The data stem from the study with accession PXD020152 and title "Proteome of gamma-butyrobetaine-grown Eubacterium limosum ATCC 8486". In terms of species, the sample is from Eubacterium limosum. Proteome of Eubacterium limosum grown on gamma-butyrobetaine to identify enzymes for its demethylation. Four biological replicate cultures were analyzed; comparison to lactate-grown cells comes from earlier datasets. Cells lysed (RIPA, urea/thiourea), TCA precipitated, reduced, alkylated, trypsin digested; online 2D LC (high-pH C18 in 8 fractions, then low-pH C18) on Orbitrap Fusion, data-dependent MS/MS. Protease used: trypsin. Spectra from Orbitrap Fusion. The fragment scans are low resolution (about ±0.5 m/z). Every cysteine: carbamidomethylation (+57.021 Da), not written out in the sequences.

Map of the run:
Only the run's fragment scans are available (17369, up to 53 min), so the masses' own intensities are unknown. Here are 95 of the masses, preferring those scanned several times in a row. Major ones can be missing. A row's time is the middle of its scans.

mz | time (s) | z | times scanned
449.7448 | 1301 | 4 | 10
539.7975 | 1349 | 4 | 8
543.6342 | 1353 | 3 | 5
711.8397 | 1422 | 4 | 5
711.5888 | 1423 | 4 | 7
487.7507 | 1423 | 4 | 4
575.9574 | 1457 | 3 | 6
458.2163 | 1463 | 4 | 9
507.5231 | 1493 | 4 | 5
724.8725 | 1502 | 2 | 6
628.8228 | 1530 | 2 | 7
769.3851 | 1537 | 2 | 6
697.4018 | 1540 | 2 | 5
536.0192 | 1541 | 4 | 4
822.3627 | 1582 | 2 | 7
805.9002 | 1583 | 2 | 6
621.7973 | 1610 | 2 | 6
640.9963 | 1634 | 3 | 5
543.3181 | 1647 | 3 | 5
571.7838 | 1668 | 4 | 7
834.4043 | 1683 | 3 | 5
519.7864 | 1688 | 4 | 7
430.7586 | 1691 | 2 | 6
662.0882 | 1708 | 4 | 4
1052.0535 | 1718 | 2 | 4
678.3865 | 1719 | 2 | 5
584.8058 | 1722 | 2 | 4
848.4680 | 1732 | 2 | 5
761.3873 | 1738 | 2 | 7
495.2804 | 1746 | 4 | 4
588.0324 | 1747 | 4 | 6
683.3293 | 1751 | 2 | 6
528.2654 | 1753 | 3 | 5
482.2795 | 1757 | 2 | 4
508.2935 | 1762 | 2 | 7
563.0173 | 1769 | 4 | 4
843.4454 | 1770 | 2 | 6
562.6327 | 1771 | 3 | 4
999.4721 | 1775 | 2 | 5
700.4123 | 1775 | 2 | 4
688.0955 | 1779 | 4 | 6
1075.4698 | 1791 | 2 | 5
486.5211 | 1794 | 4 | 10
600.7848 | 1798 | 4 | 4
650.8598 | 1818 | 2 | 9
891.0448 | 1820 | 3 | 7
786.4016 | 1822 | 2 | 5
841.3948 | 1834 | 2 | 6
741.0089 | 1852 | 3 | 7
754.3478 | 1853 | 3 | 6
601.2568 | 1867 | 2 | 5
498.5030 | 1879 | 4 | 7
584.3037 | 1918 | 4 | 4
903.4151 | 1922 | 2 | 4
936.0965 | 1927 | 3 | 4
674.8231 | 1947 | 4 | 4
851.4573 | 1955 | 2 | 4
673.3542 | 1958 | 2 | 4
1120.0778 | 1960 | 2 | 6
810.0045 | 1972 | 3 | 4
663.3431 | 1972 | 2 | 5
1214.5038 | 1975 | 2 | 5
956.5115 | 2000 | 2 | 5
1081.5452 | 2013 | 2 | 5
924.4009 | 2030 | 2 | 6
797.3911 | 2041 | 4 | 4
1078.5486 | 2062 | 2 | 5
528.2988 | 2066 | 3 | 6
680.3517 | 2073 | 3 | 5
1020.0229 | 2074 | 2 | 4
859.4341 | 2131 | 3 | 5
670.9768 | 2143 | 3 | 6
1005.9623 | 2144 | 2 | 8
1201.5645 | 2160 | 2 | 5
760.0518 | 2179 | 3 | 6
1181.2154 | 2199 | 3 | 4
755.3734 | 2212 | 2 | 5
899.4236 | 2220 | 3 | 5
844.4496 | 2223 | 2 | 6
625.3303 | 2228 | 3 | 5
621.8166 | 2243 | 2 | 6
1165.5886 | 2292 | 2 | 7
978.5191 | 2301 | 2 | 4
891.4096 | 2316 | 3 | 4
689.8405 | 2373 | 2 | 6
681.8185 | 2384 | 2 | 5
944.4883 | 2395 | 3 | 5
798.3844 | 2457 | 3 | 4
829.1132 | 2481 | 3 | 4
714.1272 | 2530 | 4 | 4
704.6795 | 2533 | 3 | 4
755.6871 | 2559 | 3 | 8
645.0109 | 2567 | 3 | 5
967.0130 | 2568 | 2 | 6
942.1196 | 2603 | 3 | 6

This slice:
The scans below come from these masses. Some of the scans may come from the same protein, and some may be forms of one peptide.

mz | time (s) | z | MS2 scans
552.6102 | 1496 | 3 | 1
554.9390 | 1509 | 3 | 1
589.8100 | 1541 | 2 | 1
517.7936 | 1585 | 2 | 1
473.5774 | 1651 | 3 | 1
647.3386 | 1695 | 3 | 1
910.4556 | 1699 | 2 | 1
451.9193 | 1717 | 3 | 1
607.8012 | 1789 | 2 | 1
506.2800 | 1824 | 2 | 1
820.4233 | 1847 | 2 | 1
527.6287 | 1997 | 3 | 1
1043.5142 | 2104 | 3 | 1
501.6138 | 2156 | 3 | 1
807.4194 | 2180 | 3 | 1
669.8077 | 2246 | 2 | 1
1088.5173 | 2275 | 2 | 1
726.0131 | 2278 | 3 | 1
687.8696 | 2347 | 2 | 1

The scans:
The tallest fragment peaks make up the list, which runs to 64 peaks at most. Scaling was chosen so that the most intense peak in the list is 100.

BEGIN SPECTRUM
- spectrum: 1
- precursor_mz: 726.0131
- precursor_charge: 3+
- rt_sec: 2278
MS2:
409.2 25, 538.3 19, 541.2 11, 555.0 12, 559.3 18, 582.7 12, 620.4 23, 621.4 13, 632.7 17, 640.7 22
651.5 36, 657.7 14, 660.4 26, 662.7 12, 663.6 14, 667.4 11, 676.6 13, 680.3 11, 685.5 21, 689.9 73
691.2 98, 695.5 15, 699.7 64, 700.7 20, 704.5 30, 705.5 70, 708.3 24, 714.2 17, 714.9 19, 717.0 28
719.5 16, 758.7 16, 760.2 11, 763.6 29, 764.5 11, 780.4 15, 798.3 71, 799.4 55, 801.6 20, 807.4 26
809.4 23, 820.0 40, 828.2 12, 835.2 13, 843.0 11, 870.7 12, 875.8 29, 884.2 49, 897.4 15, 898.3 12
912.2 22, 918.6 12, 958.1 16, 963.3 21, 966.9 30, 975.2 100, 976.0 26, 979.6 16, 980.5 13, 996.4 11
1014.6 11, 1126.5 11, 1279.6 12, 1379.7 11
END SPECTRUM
Annotation:
y3: 409.2
y4: 538.3
y5: 651.5
y6: 798.3
y7: 897.4
y9: 1126.5
y11 2+: 685.5
y13 2+: 809.4
y16 2+: 975.2
b5: 559.3
b6: 660.4
b7: 807.4
b10 2+: 582.7
b11: 1279.6
b12 2+: 689.9
b13 2+: 763.6
b14 2+: 820.0
b15 2+: 884.2
b16 2+: 958.1
y6-H2O: 780.4
Putative peptide: VQPSFTFENNDVFLEFDK - 0.99

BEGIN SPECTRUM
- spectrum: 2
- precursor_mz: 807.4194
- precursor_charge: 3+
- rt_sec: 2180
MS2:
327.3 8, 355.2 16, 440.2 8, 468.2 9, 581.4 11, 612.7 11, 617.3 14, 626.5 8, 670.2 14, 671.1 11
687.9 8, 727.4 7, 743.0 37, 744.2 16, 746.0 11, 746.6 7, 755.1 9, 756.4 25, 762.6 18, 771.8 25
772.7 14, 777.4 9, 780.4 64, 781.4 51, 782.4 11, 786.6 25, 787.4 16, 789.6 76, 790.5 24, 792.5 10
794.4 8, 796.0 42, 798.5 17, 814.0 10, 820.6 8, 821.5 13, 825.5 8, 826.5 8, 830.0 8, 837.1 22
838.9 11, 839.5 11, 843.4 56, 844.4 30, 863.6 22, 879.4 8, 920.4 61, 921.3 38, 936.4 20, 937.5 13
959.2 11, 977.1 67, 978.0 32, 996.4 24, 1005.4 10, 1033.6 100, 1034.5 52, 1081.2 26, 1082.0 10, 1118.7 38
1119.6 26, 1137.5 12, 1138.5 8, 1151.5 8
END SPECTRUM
Annotation:
y3: 440.2
y9: 1137.5
y11 2+: 670.2
y15 2+: 863.6
y16 2+: 920.4
y17 2+: 977.1
y18 2+: 1033.6
y20 2+: 1118.7
b4: 355.2
b5: 468.2
b6: 581.4
b8: 794.4
y13 2+ or b15 2+: 756.4
y6-H2O or b8-NH3: 777.4
y9 isotope: 1138.5
Putative peptide: AIGIILNVDGDN(+0.98)SDLNELLQHR - 0.75; AIGIILNVDGDNSDLN(+0.98)ELLQHR - 0.15
Too few site-determining ions to place the modification firmly.

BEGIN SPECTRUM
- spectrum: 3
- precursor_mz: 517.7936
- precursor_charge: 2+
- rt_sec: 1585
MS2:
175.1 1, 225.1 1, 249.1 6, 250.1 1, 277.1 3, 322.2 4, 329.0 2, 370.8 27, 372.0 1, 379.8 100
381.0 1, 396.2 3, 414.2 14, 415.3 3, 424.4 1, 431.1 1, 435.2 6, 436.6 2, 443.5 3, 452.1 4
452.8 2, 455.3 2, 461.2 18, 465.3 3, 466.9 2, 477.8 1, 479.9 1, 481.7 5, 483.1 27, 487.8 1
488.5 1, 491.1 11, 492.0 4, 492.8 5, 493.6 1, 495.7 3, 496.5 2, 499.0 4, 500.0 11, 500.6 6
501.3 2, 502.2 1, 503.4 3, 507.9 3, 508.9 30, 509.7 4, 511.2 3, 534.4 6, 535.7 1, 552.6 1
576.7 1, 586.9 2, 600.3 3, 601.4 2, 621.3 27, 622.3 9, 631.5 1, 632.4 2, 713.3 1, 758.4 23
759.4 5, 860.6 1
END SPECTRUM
Annotation:
y2: 322.2
y3: 435.2
y4: 534.4
y5: 621.3
y6: 758.4
y6 2+: 379.8
y7 2+: 461.2
b2: 277.1
b3: 414.2
b4: 501.3
b5: 600.3
y6-H2O 2+: 370.8
b3-H2O: 396.2
b4-H2O: 483.1
a2: 249.1
parent-H2O 2+: 508.9
b3 isotope: 415.3
y5 isotope: 622.3
y6 isotope: 759.4
Putative peptide: IYHSVLFR - 0.99

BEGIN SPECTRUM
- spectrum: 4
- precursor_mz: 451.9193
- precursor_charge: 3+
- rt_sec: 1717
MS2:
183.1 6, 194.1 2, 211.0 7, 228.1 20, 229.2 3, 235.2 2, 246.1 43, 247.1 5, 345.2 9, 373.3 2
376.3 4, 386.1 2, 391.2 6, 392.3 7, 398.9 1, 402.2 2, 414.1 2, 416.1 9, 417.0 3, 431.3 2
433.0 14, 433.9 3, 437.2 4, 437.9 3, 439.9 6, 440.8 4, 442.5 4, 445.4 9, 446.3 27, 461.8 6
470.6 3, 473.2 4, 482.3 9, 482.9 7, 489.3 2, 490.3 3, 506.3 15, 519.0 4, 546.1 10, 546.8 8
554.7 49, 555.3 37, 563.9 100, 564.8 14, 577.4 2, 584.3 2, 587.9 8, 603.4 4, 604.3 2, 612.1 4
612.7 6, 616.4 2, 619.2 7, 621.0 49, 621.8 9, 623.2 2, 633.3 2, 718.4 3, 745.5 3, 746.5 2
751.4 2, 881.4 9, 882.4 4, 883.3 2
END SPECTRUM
Annotation:
y2: 246.1
y6: 751.4
y7 2+: 433.0
y8 2+: 482.3
y9 2+: 563.9
y10 2+: 621.0
b2: 228.1
b3: 391.2
b4: 490.3
b5: 603.4
b9 2+: 554.7
parent-H2O 3+: 446.3
Putative peptide: LNYVIFDKDVK - 0.99

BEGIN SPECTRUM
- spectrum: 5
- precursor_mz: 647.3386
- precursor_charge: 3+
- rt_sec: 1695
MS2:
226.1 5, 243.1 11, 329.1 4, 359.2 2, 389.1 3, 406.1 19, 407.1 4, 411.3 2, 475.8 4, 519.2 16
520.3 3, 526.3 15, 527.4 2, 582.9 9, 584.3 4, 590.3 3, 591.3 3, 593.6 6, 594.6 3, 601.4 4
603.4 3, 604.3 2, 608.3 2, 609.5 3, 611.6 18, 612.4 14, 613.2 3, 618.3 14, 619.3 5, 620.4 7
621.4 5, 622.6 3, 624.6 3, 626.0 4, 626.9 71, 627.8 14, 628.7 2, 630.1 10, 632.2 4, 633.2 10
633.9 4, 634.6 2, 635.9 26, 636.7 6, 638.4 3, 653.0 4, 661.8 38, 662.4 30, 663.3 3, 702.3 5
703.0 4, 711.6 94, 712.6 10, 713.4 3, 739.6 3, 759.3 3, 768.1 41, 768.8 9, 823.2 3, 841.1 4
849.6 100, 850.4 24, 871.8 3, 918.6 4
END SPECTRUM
Annotation:
y3: 329.1
y9 2+: 475.8
y10 2+: 526.3
y11 2+: 582.9
y12 2+: 633.2
y13 2+: 661.8
y14 2+: 711.6
y15 2+: 768.1
y16 2+: 849.6
b2: 243.1
b3: 406.1
b4: 519.2
b5: 618.3
b3 isotope: 407.1
b4 isotope: 520.3
b5 isotope: 619.3
Putative peptide: NQYIVGTLTENVHAAPGR - 0.99

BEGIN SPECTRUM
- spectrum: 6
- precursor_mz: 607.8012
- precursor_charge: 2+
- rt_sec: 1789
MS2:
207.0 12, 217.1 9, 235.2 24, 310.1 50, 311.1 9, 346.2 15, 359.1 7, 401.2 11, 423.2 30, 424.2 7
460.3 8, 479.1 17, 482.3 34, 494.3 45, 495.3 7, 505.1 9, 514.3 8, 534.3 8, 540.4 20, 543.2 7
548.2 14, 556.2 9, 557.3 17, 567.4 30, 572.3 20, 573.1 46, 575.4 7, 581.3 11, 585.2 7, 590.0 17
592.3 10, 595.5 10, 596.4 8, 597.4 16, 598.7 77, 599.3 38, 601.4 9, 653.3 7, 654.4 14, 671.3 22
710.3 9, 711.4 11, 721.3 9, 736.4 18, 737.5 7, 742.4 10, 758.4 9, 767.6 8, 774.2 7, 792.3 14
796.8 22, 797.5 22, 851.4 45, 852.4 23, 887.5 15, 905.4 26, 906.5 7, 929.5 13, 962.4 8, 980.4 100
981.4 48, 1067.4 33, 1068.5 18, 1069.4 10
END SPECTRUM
Annotation:
y2: 310.1
y3: 423.2
y4: 494.3
y6: 736.4
y7: 851.4
y8: 980.4
y9: 1067.4
y9 2+: 534.3
b2: 235.2
b4: 479.1
b6: 721.3
b7: 792.3
b8: 905.4
y8-H2O: 962.4
b2-H2O: 217.1
b3-H2O: 346.2
b7-H2O: 774.2
b8-H2O: 887.5
a2: 207.0
parent-H2O 2+: 598.7
y3 isotope: 424.2
y4 isotope: 495.3
y6 isotope: 737.5
y7 isotope: 852.4
b8 isotope: 906.5
y8 isotope: 981.4
Putative peptide: FSEDELAIYK - 0.99

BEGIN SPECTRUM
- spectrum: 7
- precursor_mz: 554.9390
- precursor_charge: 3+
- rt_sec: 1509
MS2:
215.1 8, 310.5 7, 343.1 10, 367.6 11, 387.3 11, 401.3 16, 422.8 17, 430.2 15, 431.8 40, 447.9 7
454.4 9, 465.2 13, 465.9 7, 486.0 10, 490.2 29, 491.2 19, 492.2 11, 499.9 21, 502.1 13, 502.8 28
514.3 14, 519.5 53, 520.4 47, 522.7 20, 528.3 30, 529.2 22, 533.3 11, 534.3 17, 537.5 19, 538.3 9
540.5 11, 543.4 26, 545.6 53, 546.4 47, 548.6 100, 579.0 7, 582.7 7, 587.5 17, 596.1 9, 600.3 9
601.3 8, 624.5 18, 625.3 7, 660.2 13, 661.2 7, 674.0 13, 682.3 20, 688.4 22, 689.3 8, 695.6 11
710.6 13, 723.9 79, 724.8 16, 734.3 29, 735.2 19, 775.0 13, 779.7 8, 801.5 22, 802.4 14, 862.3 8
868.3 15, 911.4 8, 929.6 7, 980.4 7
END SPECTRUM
Annotation:
y4: 490.2
y6: 734.3
y7: 862.3
y7 2+: 431.8
y10 2+: 582.7
b6: 688.4
b7: 801.5
b7 2+: 401.3
b8: 929.6
b8 2+: 465.2
b9 2+: 522.7
b10 2+: 587.5
b12 2+: 695.6
b6 isotope: 689.3
b7 isotope: 802.4
Putative peptide: KLEEMGIQDEDTVR - 0.99

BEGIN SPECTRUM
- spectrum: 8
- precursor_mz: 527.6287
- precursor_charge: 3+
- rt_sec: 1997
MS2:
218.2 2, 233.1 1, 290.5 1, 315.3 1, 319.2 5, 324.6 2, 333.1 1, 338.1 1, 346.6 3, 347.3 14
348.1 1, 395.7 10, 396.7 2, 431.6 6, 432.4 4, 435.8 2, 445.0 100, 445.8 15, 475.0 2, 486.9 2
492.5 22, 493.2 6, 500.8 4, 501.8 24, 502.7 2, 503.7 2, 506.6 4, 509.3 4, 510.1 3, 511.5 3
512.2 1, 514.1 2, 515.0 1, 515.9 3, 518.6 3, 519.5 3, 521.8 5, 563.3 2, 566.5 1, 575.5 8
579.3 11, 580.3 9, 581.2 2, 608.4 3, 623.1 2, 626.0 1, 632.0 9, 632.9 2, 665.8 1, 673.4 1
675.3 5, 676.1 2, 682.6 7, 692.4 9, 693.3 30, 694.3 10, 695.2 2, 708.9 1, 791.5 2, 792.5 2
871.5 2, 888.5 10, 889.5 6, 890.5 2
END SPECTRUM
Annotation:
y2: 218.2
y3: 319.2
y4: 432.4
y5: 579.3
y6: 692.4
y7: 791.5
y8: 888.5
y8 2+: 445.0
b6: 693.3
b6 2+: 347.3
b7 2+: 395.7
b10 2+: 575.5
b11 2+: 632.0
b12 2+: 682.6
b6-H2O: 675.3
b9 2+ or y9 2+: 501.8
b6-H2O isotope: 676.1
b6 isotope: 694.3
Putative peptide: EHSPELPVIFLTAK - 0.99

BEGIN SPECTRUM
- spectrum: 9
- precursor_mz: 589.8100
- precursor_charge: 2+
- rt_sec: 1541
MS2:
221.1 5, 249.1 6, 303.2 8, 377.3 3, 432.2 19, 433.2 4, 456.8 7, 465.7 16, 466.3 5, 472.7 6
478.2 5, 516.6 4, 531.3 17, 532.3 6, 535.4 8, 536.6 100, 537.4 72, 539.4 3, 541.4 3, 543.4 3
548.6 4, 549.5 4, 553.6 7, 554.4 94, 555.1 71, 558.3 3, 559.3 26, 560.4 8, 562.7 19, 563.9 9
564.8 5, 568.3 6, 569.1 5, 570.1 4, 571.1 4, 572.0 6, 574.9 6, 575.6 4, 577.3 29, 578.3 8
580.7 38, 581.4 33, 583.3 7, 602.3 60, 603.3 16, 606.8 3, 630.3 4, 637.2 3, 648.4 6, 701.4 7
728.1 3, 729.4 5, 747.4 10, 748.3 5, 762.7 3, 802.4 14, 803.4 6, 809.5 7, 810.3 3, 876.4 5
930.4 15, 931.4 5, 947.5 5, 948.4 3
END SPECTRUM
Annotation:
y3: 303.2
y4: 432.2
y5: 531.3
y6: 602.3
y7: 701.4
y8: 802.4
y9: 930.4
y9 2+: 465.7
b2: 249.1
b3: 377.3
b4: 478.2
b5: 577.3
b6: 648.4
b7: 747.4
b8: 876.4
b9: 947.5
b5-H2O: 559.3
b6-H2O: 630.3
b7-H2O: 729.4
a2: 221.1
parent-H2O 2+: 580.7
y4 isotope: 433.2
y5 isotope: 532.3
b5-H2O isotope: 560.4
b5 isotope: 578.3
y6 isotope: 603.3
b7 isotope: 748.3
y8 isotope: 803.4
y9 isotope: 931.4
b9 isotope: 948.4
Putative peptide: TFQTVAVEAGR - 0.99

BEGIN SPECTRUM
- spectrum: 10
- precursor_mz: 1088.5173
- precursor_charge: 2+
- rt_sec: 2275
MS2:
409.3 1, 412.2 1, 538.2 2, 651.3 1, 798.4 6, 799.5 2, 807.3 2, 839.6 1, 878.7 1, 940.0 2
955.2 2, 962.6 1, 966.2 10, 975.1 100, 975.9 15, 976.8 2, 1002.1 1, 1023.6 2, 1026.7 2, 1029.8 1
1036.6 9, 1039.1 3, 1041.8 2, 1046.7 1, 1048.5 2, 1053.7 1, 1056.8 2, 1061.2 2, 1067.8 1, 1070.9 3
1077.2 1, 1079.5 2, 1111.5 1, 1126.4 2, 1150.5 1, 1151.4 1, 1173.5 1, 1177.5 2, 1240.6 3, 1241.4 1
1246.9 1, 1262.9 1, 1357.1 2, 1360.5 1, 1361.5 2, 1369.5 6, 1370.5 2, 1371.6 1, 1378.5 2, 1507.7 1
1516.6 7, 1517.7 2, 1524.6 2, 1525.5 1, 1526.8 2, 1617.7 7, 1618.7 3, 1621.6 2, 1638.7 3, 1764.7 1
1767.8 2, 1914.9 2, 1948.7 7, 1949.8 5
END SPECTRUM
Annotation:
y6: 798.4
y10: 1240.6
y11: 1369.5
y12: 1516.6
y13: 1617.7
y16: 1948.7
y16 2+: 975.1
y17 2+: 1039.1
b12: 1378.5
b14: 1638.7
b15: 1767.8
y16-H2O 2+: 966.2
b12-NH3: 1361.5
b14-NH3: 1621.6
parent-H2O 2+: 1079.5
y6 isotope: 799.5
y10 isotope: 1241.4
y11 isotope: 1370.5
y12 isotope: 1517.7
y13 isotope: 1618.7
y16 isotope: 1949.8
Putative peptide: VQPSFTFENNDVFLEFDK - 0.99

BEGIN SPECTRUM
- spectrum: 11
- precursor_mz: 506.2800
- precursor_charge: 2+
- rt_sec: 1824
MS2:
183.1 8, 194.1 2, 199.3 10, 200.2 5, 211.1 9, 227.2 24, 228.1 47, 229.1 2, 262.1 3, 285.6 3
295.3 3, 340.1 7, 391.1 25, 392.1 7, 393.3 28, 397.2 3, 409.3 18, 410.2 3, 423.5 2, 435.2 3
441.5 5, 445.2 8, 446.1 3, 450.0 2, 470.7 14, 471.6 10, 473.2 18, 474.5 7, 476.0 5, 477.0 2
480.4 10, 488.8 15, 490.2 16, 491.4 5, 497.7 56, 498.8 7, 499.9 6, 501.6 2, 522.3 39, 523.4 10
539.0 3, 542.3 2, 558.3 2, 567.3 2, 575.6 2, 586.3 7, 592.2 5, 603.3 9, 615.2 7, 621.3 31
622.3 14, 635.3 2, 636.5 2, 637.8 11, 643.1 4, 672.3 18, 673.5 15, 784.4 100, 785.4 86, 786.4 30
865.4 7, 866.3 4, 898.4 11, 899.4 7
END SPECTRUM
Against scan 4, this peptide measures about 342.19 Da lighter. Recurring here: scan 4's b2, b3, b4 and b5. Shifted by that mass: that scan's y6 to 409.3 (y3 here).
Annotation:
y2: 262.1
y3: 409.3
y4: 522.3
y5: 621.3
y6: 784.4
y7: 898.4
b2: 228.1
b3: 391.1
b4: 490.2
b5: 603.3
b7: 865.4
b2-NH3: 211.1
b4-NH3: 473.2
b5-NH3: 586.3
parent-H2O 2+: 497.7
y3 isotope: 410.2
y4 isotope: 523.4
y5 isotope: 622.3
b7 isotope: 866.3
y7 isotope: 899.4
Putative peptide: LNYVIFDK - 0.99

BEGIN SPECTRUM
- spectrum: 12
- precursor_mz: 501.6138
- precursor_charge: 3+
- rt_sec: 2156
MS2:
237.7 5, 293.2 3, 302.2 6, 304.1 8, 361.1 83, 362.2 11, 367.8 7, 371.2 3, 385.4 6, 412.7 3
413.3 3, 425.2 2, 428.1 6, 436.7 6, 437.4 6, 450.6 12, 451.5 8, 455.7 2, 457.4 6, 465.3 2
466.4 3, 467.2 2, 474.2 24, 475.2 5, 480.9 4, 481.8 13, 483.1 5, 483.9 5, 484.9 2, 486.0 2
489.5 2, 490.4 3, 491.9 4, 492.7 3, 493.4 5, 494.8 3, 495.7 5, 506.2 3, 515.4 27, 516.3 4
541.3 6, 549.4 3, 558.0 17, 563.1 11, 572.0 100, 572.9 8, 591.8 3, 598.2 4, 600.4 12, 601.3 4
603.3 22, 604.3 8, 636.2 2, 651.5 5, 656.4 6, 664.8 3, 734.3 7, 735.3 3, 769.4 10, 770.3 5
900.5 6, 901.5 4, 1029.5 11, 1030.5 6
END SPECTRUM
Annotation:
y2: 304.1
y3: 361.1
y4: 474.2
y5: 603.3
y6: 734.3
y6 2+: 367.8
y8 2+: 481.8
b5: 541.3
b6: 656.4
b7: 769.4
b8: 900.5
b8 2+: 450.6
b9: 1029.5
b9 2+: 515.4
b10 2+: 572.0
b11 2+: 600.4
b10-H2O 2+: 563.1
y3 isotope: 362.2
y4 isotope: 475.2
y5 isotope: 604.3
y6 isotope: 735.3
b7 isotope: 770.3
b8 isotope: 901.5
b9 isotope: 1030.5
Putative peptide: KSVLLDLMELGER - 0.99

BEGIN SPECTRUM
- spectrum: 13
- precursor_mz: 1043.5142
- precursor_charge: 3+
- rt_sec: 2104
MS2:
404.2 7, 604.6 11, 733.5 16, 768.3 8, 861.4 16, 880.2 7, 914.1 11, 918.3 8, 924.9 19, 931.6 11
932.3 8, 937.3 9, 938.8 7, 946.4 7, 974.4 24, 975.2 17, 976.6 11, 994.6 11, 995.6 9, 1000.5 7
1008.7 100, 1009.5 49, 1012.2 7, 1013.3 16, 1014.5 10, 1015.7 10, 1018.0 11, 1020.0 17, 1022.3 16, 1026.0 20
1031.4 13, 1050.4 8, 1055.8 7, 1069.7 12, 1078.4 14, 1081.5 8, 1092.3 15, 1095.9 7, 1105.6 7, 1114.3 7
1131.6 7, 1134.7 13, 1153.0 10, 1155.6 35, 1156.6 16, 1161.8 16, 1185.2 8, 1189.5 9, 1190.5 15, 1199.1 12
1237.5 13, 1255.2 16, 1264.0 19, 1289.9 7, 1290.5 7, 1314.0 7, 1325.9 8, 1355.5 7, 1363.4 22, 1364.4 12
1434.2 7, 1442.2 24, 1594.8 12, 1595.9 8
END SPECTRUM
Annotation:
y4: 404.2
y7: 733.5
y8: 861.4
y9: 974.4
y15 2+: 768.3
y18 2+: 918.3
y19 2+: 946.4
y23 2+: 1161.8
y25 2+: 1264.0
y26 2+: 1314.0
b12: 1237.5
b16: 1594.8
b22 2+: 1078.4
b23 2+: 1134.7
b27 2+: 1363.4
b29 2+: 1442.2
b26-H2O 2+: 1289.9
b16 isotope: 1595.9
Putative peptide: VLTSTTGFLETSGNSVSESSGILQEAEGTAR - 0.90

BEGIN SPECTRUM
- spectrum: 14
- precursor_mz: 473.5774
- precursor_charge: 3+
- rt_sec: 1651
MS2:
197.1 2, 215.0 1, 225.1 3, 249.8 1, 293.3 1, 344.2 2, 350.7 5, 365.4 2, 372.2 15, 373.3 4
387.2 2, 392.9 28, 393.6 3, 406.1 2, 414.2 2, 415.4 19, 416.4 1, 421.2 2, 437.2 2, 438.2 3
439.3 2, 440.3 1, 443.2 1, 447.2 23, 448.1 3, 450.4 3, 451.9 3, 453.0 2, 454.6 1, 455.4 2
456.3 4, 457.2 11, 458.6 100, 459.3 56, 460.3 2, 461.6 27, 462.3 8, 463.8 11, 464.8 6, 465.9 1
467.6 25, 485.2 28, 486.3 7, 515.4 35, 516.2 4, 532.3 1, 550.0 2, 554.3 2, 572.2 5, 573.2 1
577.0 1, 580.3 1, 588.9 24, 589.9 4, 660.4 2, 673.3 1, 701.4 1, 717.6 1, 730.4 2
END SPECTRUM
Annotation:
y6 2+: 350.7
y7 2+: 415.4
y8 2+: 458.6
y9 2+: 515.4
y10 2+: 588.9
y10 3+: 392.9
b8 2+: 461.6
b2-H2O: 225.1
b3-H2O: 372.2
b4-H2O: 485.2
b5-H2O: 572.2
parent-H2O 3+: 467.6
b3-H2O isotope: 373.3
b4-H2O isotope: 486.3
b5-H2O isotope: 573.2
Putative peptide: ELFLSEN(+0.98)SIHTK - 0.65

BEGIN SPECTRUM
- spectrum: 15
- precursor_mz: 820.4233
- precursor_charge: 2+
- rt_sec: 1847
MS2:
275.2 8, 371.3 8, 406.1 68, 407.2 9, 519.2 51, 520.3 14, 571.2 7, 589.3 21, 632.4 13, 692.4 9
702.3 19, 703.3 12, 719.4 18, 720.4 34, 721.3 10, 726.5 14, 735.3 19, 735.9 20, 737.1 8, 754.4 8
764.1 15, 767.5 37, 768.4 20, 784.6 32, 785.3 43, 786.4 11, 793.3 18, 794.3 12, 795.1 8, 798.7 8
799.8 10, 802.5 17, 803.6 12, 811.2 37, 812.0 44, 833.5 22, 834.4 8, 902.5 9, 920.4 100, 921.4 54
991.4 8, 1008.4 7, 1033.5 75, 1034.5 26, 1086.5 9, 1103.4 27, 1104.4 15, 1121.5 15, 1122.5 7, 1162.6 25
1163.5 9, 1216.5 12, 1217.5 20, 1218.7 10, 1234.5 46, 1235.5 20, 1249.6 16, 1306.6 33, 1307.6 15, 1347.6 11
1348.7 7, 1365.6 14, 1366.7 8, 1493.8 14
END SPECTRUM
Annotation:
y2: 275.2
y3: 406.1
y4: 519.2
y5: 632.4
y6: 719.4
y7: 833.5
y8: 920.4
y9: 1033.5
y10: 1162.6
y11: 1249.6
y12: 1306.6
y13 2+: 735.3
y14 2+: 764.1
b7: 720.4
b10: 1008.4
b11: 1121.5
b12: 1234.5
b13: 1365.6
b14: 1493.8
y8-H2O: 902.5
b6-H2O: 589.3
b10-NH3: 991.4
b12-NH3: 1217.5
b13-H2O: 1347.6
a7: 692.4
b7-H2O or y6-NH3: 702.3
parent-H2O 2+: 811.2
y3 isotope: 407.2
y4 isotope: 520.3
b7 isotope: 721.3
y7 isotope: 834.4
y9 isotope: 1034.5
b11 isotope: 1122.5
y10 isotope: 1163.5
b12-NH3 isotope: 1218.7
b12 isotope: 1235.5
y12 isotope: 1307.6
b13 isotope: 1366.7
Putative peptide: IGYGSEISNSIIMQK - 0.99

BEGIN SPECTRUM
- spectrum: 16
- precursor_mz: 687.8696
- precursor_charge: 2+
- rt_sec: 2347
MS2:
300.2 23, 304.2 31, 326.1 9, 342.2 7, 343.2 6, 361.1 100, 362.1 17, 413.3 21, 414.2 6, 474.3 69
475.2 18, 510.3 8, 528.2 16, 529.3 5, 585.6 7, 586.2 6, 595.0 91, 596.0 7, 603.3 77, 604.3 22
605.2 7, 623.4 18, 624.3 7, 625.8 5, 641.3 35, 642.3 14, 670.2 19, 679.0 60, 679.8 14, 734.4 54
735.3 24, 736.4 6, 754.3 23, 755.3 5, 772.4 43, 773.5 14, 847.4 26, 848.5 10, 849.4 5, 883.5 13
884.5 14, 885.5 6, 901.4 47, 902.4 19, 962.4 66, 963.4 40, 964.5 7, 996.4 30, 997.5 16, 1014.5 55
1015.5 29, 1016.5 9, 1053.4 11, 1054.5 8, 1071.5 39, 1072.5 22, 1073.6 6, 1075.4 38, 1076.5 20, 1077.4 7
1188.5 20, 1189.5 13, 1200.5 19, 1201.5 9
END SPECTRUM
Against scan 12, this peptide measures about 128.09 Da lighter. The peaks in common include that scan's y2, y3, y4, y5 and y6. Moved by the same mass: scan 12's b5 to 413.3 (b4 here), b6 to 528.2 (b5 here), b7 to 641.3 (b6 here), b8 to 772.4 (b7 here), b9 to 901.4 (b8 here).
Annotation:
y2: 304.2
y3: 361.1
y4: 474.3
y5: 603.3
y6: 734.4
y7: 847.4
y8: 962.4
y9: 1075.4
y10: 1188.5
y10 2+: 595.0
b3: 300.2
b4: 413.3
b5: 528.2
b6: 641.3
b7: 772.4
b8: 901.4
b9: 1014.5
b10: 1071.5
b11: 1200.5
y5-NH3: 586.2
b5-H2O: 510.3
b6-H2O: 623.4
b7-H2O: 754.3
b8-H2O: 883.5
parent-H2O 2+: 679.0
y3 isotope: 362.1
b4 isotope: 414.2
y4 isotope: 475.2
b5 isotope: 529.3
y5 isotope: 604.3
b6 isotope: 642.3
y6 isotope: 735.3
b7-H2O isotope: 755.3
b7 isotope: 773.5
y7 isotope: 848.5
b8 isotope: 902.4
y8 isotope: 963.4
b9 isotope: 1015.5
b10 isotope: 1072.5
y9 isotope: 1076.5
y10 isotope: 1189.5
b11 isotope: 1201.5
Putative peptide: SVLLDLMELGER - 0.99

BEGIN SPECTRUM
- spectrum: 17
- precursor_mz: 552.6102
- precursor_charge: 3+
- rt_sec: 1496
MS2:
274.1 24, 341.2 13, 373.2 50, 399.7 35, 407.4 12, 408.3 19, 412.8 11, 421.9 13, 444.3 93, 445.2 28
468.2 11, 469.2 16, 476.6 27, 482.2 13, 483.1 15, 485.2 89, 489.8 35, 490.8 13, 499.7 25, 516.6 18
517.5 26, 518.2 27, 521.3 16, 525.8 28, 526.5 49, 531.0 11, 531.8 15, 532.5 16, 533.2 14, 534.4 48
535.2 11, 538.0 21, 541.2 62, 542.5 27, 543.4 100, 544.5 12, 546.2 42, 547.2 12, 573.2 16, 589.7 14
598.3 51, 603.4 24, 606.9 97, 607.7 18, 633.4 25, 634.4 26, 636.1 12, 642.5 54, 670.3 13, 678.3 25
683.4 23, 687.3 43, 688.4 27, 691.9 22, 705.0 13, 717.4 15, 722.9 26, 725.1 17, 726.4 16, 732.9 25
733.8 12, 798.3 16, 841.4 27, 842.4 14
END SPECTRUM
Annotation:
y2: 274.1
y3: 373.2
y4: 444.3
y5: 573.2
y6: 687.3
y7 2+: 408.3
y8 2+: 489.8
y9 2+: 546.2
b6: 678.3
b7: 841.4
b8 2+: 485.2
b9 2+: 542.5
b10 2+: 606.9
b11 2+: 642.5
b12 2+: 691.9
y4 isotope: 445.2
b7 isotope: 842.4
Putative peptide: DNHPTLYQNEAVVR - 0.99

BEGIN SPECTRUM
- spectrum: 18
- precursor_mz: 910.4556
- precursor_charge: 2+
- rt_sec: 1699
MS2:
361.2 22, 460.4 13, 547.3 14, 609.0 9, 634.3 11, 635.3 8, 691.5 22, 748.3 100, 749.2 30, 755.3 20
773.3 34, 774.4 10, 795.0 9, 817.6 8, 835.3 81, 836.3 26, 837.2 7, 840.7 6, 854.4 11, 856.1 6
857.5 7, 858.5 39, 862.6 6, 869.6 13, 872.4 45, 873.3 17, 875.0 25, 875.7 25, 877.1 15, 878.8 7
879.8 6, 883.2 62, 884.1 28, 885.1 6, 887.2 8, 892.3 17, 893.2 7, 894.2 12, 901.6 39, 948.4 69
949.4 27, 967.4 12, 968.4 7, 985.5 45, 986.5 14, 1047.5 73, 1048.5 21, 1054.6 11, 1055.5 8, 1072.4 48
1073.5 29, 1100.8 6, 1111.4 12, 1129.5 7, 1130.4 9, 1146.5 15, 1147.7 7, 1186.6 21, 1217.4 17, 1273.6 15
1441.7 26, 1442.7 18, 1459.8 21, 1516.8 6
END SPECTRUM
Annotation:
y3: 361.2
y5: 547.3
y6: 634.3
y8: 748.3
y9: 835.3
y10: 948.4
y11: 1047.5
y12: 1146.5
b8: 773.3
b9: 872.4
b10: 985.5
b11: 1072.4
b13: 1186.6
b14: 1273.6
b16: 1459.8
b17: 1516.8
b8-H2O: 755.3
b9-H2O: 854.4
b10-H2O: 967.4
b11-H2O: 1054.6
b12-H2O: 1111.4
b16-H2O: 1441.7
parent-H2O 2+: 901.6
y8 isotope: 749.2
b8 isotope: 774.4
y9 isotope: 836.3
b9 isotope: 873.3
y10 isotope: 949.4
b10-H2O isotope: 968.4
b10 isotope: 986.5
y11 isotope: 1048.5
b11 isotope: 1073.5
b16-H2O isotope: 1442.7
Putative peptide: GLETSDAVVLSGGSSVGER - 0.99

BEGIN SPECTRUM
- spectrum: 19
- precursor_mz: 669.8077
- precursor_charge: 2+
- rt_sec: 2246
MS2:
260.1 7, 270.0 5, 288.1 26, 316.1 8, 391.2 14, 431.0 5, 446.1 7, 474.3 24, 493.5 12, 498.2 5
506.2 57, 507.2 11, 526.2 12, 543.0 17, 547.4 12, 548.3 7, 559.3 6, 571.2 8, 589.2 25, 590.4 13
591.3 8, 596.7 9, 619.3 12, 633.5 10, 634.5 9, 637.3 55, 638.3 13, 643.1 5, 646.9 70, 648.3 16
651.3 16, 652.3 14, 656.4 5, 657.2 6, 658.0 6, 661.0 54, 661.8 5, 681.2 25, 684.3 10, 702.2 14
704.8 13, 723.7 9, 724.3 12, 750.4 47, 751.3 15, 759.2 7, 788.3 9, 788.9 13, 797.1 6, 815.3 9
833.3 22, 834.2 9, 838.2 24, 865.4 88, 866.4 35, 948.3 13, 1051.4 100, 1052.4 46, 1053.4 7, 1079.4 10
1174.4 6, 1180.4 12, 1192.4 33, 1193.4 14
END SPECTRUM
Annotation:
y3: 391.2
y4: 506.2
y5: 637.3
y6: 750.4
y7: 865.4
y8: 1051.4
y8 2+: 526.2
y9: 1180.4
b3: 288.1
b4: 474.3
b5: 589.2
b6: 702.2
b7: 833.3
b8: 948.3
b9: 1079.4
b10: 1192.4
b3-H2O: 270.0
b5-H2O: 571.2
b6-H2O: 684.3
b7-H2O: 815.3
b10-H2O: 1174.4
a4: 446.1
y10 2+ or y5-H2O: 619.3
parent-H2O 2+: 661.0
y4 isotope: 507.2
y5 isotope: 638.3
y6 isotope: 751.3
b7 isotope: 834.2
y7 isotope: 866.4
y8 isotope: 1052.4
b10 isotope: 1193.4
Putative peptide: TGEWDLMDMIK - 0.99

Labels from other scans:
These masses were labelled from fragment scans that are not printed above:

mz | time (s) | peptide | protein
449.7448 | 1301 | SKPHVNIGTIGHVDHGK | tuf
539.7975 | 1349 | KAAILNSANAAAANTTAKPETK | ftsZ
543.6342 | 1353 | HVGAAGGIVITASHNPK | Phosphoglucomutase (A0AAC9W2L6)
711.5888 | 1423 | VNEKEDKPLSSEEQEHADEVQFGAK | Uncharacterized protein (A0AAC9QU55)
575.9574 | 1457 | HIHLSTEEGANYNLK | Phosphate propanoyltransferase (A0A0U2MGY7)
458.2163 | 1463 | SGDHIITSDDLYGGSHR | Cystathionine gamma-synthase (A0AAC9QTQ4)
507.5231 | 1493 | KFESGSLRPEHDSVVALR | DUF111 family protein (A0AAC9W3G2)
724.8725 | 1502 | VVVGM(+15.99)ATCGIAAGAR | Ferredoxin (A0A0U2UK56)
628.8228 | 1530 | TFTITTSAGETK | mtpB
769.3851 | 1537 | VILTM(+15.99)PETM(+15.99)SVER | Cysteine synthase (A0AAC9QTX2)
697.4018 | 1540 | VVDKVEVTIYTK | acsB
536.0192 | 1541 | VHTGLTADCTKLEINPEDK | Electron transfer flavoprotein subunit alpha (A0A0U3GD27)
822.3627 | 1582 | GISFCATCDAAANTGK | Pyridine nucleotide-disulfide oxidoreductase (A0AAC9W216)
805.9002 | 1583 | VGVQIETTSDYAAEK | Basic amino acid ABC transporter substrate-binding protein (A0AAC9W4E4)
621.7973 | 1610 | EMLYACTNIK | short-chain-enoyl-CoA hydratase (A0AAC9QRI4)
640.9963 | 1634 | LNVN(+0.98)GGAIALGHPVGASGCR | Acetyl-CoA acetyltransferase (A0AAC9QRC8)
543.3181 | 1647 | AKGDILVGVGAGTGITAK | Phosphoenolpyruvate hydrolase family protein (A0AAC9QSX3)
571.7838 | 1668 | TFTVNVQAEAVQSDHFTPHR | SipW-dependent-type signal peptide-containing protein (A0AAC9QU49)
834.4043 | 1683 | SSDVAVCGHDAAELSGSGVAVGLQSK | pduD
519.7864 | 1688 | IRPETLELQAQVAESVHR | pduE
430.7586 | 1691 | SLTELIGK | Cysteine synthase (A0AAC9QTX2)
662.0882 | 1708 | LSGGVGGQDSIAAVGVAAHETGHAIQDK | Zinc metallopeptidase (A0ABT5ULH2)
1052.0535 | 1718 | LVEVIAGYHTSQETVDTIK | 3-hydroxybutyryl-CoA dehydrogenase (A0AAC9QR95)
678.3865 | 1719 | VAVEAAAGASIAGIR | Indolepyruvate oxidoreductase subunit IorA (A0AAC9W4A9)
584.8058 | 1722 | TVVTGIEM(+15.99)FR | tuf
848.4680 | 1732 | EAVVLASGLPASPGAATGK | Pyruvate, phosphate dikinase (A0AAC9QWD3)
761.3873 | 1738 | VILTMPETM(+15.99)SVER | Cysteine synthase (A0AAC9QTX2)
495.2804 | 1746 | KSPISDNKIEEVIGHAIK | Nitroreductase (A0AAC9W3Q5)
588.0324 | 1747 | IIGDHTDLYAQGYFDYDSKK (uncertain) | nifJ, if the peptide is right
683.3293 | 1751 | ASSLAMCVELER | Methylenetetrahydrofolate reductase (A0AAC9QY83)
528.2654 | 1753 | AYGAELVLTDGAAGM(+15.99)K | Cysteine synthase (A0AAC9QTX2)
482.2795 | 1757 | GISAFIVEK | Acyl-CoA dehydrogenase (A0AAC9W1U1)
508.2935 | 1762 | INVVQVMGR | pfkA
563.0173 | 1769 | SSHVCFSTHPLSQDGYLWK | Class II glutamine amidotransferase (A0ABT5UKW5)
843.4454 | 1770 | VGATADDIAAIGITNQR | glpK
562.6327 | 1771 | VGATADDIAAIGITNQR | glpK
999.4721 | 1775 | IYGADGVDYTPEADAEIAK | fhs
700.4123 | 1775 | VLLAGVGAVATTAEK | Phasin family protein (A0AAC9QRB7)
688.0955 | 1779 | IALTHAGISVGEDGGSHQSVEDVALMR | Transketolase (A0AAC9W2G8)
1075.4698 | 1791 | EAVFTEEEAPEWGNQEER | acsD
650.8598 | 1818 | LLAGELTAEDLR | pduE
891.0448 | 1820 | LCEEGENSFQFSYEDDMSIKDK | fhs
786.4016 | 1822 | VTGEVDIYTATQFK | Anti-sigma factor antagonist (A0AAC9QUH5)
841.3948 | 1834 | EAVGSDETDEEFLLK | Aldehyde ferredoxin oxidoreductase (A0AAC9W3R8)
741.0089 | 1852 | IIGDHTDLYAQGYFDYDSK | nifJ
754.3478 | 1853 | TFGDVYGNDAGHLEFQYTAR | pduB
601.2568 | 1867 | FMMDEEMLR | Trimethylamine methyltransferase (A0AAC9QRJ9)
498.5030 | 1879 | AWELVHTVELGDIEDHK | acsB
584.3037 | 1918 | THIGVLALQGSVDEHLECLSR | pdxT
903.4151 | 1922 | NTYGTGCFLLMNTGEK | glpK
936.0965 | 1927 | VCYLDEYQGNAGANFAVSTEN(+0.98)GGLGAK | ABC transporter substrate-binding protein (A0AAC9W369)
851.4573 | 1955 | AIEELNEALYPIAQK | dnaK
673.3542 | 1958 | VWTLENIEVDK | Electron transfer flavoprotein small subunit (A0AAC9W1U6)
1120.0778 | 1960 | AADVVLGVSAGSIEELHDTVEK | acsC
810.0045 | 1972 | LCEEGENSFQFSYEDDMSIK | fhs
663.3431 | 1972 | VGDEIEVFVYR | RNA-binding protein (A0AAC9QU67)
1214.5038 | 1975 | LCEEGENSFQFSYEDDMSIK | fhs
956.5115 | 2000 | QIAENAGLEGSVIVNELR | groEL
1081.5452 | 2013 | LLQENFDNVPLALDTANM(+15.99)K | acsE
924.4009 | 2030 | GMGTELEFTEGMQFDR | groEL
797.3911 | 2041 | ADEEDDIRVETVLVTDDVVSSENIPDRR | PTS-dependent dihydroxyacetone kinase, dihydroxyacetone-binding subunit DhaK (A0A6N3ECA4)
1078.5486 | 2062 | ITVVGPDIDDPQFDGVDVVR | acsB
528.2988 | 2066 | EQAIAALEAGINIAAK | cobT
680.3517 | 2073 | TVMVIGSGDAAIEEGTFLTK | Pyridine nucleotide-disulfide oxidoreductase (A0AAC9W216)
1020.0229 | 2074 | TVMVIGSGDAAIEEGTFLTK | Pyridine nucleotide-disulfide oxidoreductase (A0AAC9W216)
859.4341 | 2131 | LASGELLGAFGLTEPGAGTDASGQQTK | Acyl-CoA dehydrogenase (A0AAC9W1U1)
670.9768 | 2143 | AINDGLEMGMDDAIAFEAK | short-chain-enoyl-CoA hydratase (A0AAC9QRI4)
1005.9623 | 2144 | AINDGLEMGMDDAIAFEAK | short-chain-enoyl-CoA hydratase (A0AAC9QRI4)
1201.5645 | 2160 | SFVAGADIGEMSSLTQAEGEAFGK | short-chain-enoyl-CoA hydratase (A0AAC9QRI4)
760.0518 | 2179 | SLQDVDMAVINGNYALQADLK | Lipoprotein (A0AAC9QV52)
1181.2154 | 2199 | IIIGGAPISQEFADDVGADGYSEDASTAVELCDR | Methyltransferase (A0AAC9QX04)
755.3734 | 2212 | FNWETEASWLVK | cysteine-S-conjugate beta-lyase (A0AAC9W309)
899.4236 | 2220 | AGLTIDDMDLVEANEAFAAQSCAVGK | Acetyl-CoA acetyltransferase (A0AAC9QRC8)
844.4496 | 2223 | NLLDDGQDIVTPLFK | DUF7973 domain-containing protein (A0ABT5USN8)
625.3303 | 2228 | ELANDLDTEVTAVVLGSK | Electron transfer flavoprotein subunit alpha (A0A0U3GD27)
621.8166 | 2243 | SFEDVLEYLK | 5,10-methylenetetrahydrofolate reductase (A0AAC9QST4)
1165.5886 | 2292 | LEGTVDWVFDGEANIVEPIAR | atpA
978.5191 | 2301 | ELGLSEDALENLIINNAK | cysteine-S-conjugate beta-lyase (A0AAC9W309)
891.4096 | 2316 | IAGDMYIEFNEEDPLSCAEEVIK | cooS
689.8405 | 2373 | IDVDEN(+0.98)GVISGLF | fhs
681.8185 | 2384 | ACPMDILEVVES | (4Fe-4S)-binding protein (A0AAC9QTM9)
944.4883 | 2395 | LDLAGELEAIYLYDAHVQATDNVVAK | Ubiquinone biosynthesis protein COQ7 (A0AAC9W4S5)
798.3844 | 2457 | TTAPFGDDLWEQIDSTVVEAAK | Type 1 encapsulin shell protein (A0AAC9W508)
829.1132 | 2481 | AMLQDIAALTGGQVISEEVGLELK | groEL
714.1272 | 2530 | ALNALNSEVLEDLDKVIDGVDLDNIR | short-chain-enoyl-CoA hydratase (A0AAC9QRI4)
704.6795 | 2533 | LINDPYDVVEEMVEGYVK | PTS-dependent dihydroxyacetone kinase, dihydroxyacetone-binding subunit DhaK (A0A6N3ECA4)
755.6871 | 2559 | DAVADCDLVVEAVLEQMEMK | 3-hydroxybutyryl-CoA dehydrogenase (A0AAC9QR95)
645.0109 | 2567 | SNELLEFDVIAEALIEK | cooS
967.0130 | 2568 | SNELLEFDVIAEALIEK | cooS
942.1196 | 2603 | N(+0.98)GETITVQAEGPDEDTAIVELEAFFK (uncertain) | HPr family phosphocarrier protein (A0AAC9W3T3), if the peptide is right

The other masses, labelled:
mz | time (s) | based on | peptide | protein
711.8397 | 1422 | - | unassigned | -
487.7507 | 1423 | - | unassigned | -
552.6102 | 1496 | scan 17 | DNHPTLYQNEAVVR | glgD
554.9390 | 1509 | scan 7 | KLEEMGIQDEDTVR | obg
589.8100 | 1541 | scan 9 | TFQTVAVEAGR | Molybdopterin molybdenumtransferase (A0ABT5UL36)
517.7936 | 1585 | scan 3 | IYHSVLFR | glgD
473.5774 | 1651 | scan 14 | ELFLSEN(+0.98)SIHTK (uncertain) | glgD, if the peptide is right
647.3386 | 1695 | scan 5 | NQYIVGTLTENVHAAPGR | Molybdopterin molybdenumtransferase (A0ABT5UL36)
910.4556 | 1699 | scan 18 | GLETSDAVVLSGGSSVGER | Molybdopterin molybdenumtransferase (A0ABT5UL36)
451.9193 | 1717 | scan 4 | LNYVIFDKDVK | glgD
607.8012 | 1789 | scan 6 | FSEDELAIYK | Molybdopterin molybdenumtransferase (A0ABT5UL36)
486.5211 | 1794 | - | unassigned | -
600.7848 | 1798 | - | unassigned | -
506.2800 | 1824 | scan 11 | LNYVIFDK | glgD
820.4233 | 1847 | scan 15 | IGYGSEISNSIIMQK | glgD
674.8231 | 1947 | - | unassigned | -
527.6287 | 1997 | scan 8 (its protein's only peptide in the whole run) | EHSPELPVIFLTAK | Stage 0 sporulation protein A homolog (A0AAC9QWG0) (rests on one peptide)
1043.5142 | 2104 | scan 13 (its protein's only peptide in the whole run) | VLTSTTGFLETSGNSVSESSGILQEAEGTAR | ABC-2 type transporter transmembrane domain-containing protein (A0AAC9QX13) (rests on one peptide)
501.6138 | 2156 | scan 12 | KSVLLDLMELGER | glgD
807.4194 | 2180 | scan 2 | AIGIILNVDGDN(+0.98)SDLNELLQHR (site uncertain) | glgD
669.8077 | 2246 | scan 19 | TGEWDLMDMIK | glgD
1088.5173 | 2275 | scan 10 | VQPSFTFENNDVFLEFDK | glgD
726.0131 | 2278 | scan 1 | VQPSFTFENNDVFLEFDK | glgD
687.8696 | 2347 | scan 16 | SVLLDLMELGER | glgD

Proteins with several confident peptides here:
- Scans 1, 2, 3, 4, 10, 11, 12, 15, 16, 17 and 19: 10 peptides of Glucose-1-phosphate adenylyltransferase subunit GlgD (glgD, A0AAC9QTD6). These scans cover residues 4-25, 155-172, 198-221, 276-289, 303-310, 314-328 and 337-347 of its 370 residues. Scan 14 may belong here too.
- Scans 5, 6, 9 and 18: 4 peptides of Molybdopterin molybdenumtransferase (PTZ04_00445, A0ABT5UL36). These scans cover residues 125-134, 246-264, 333-350 and 352-362 of its 407 residues.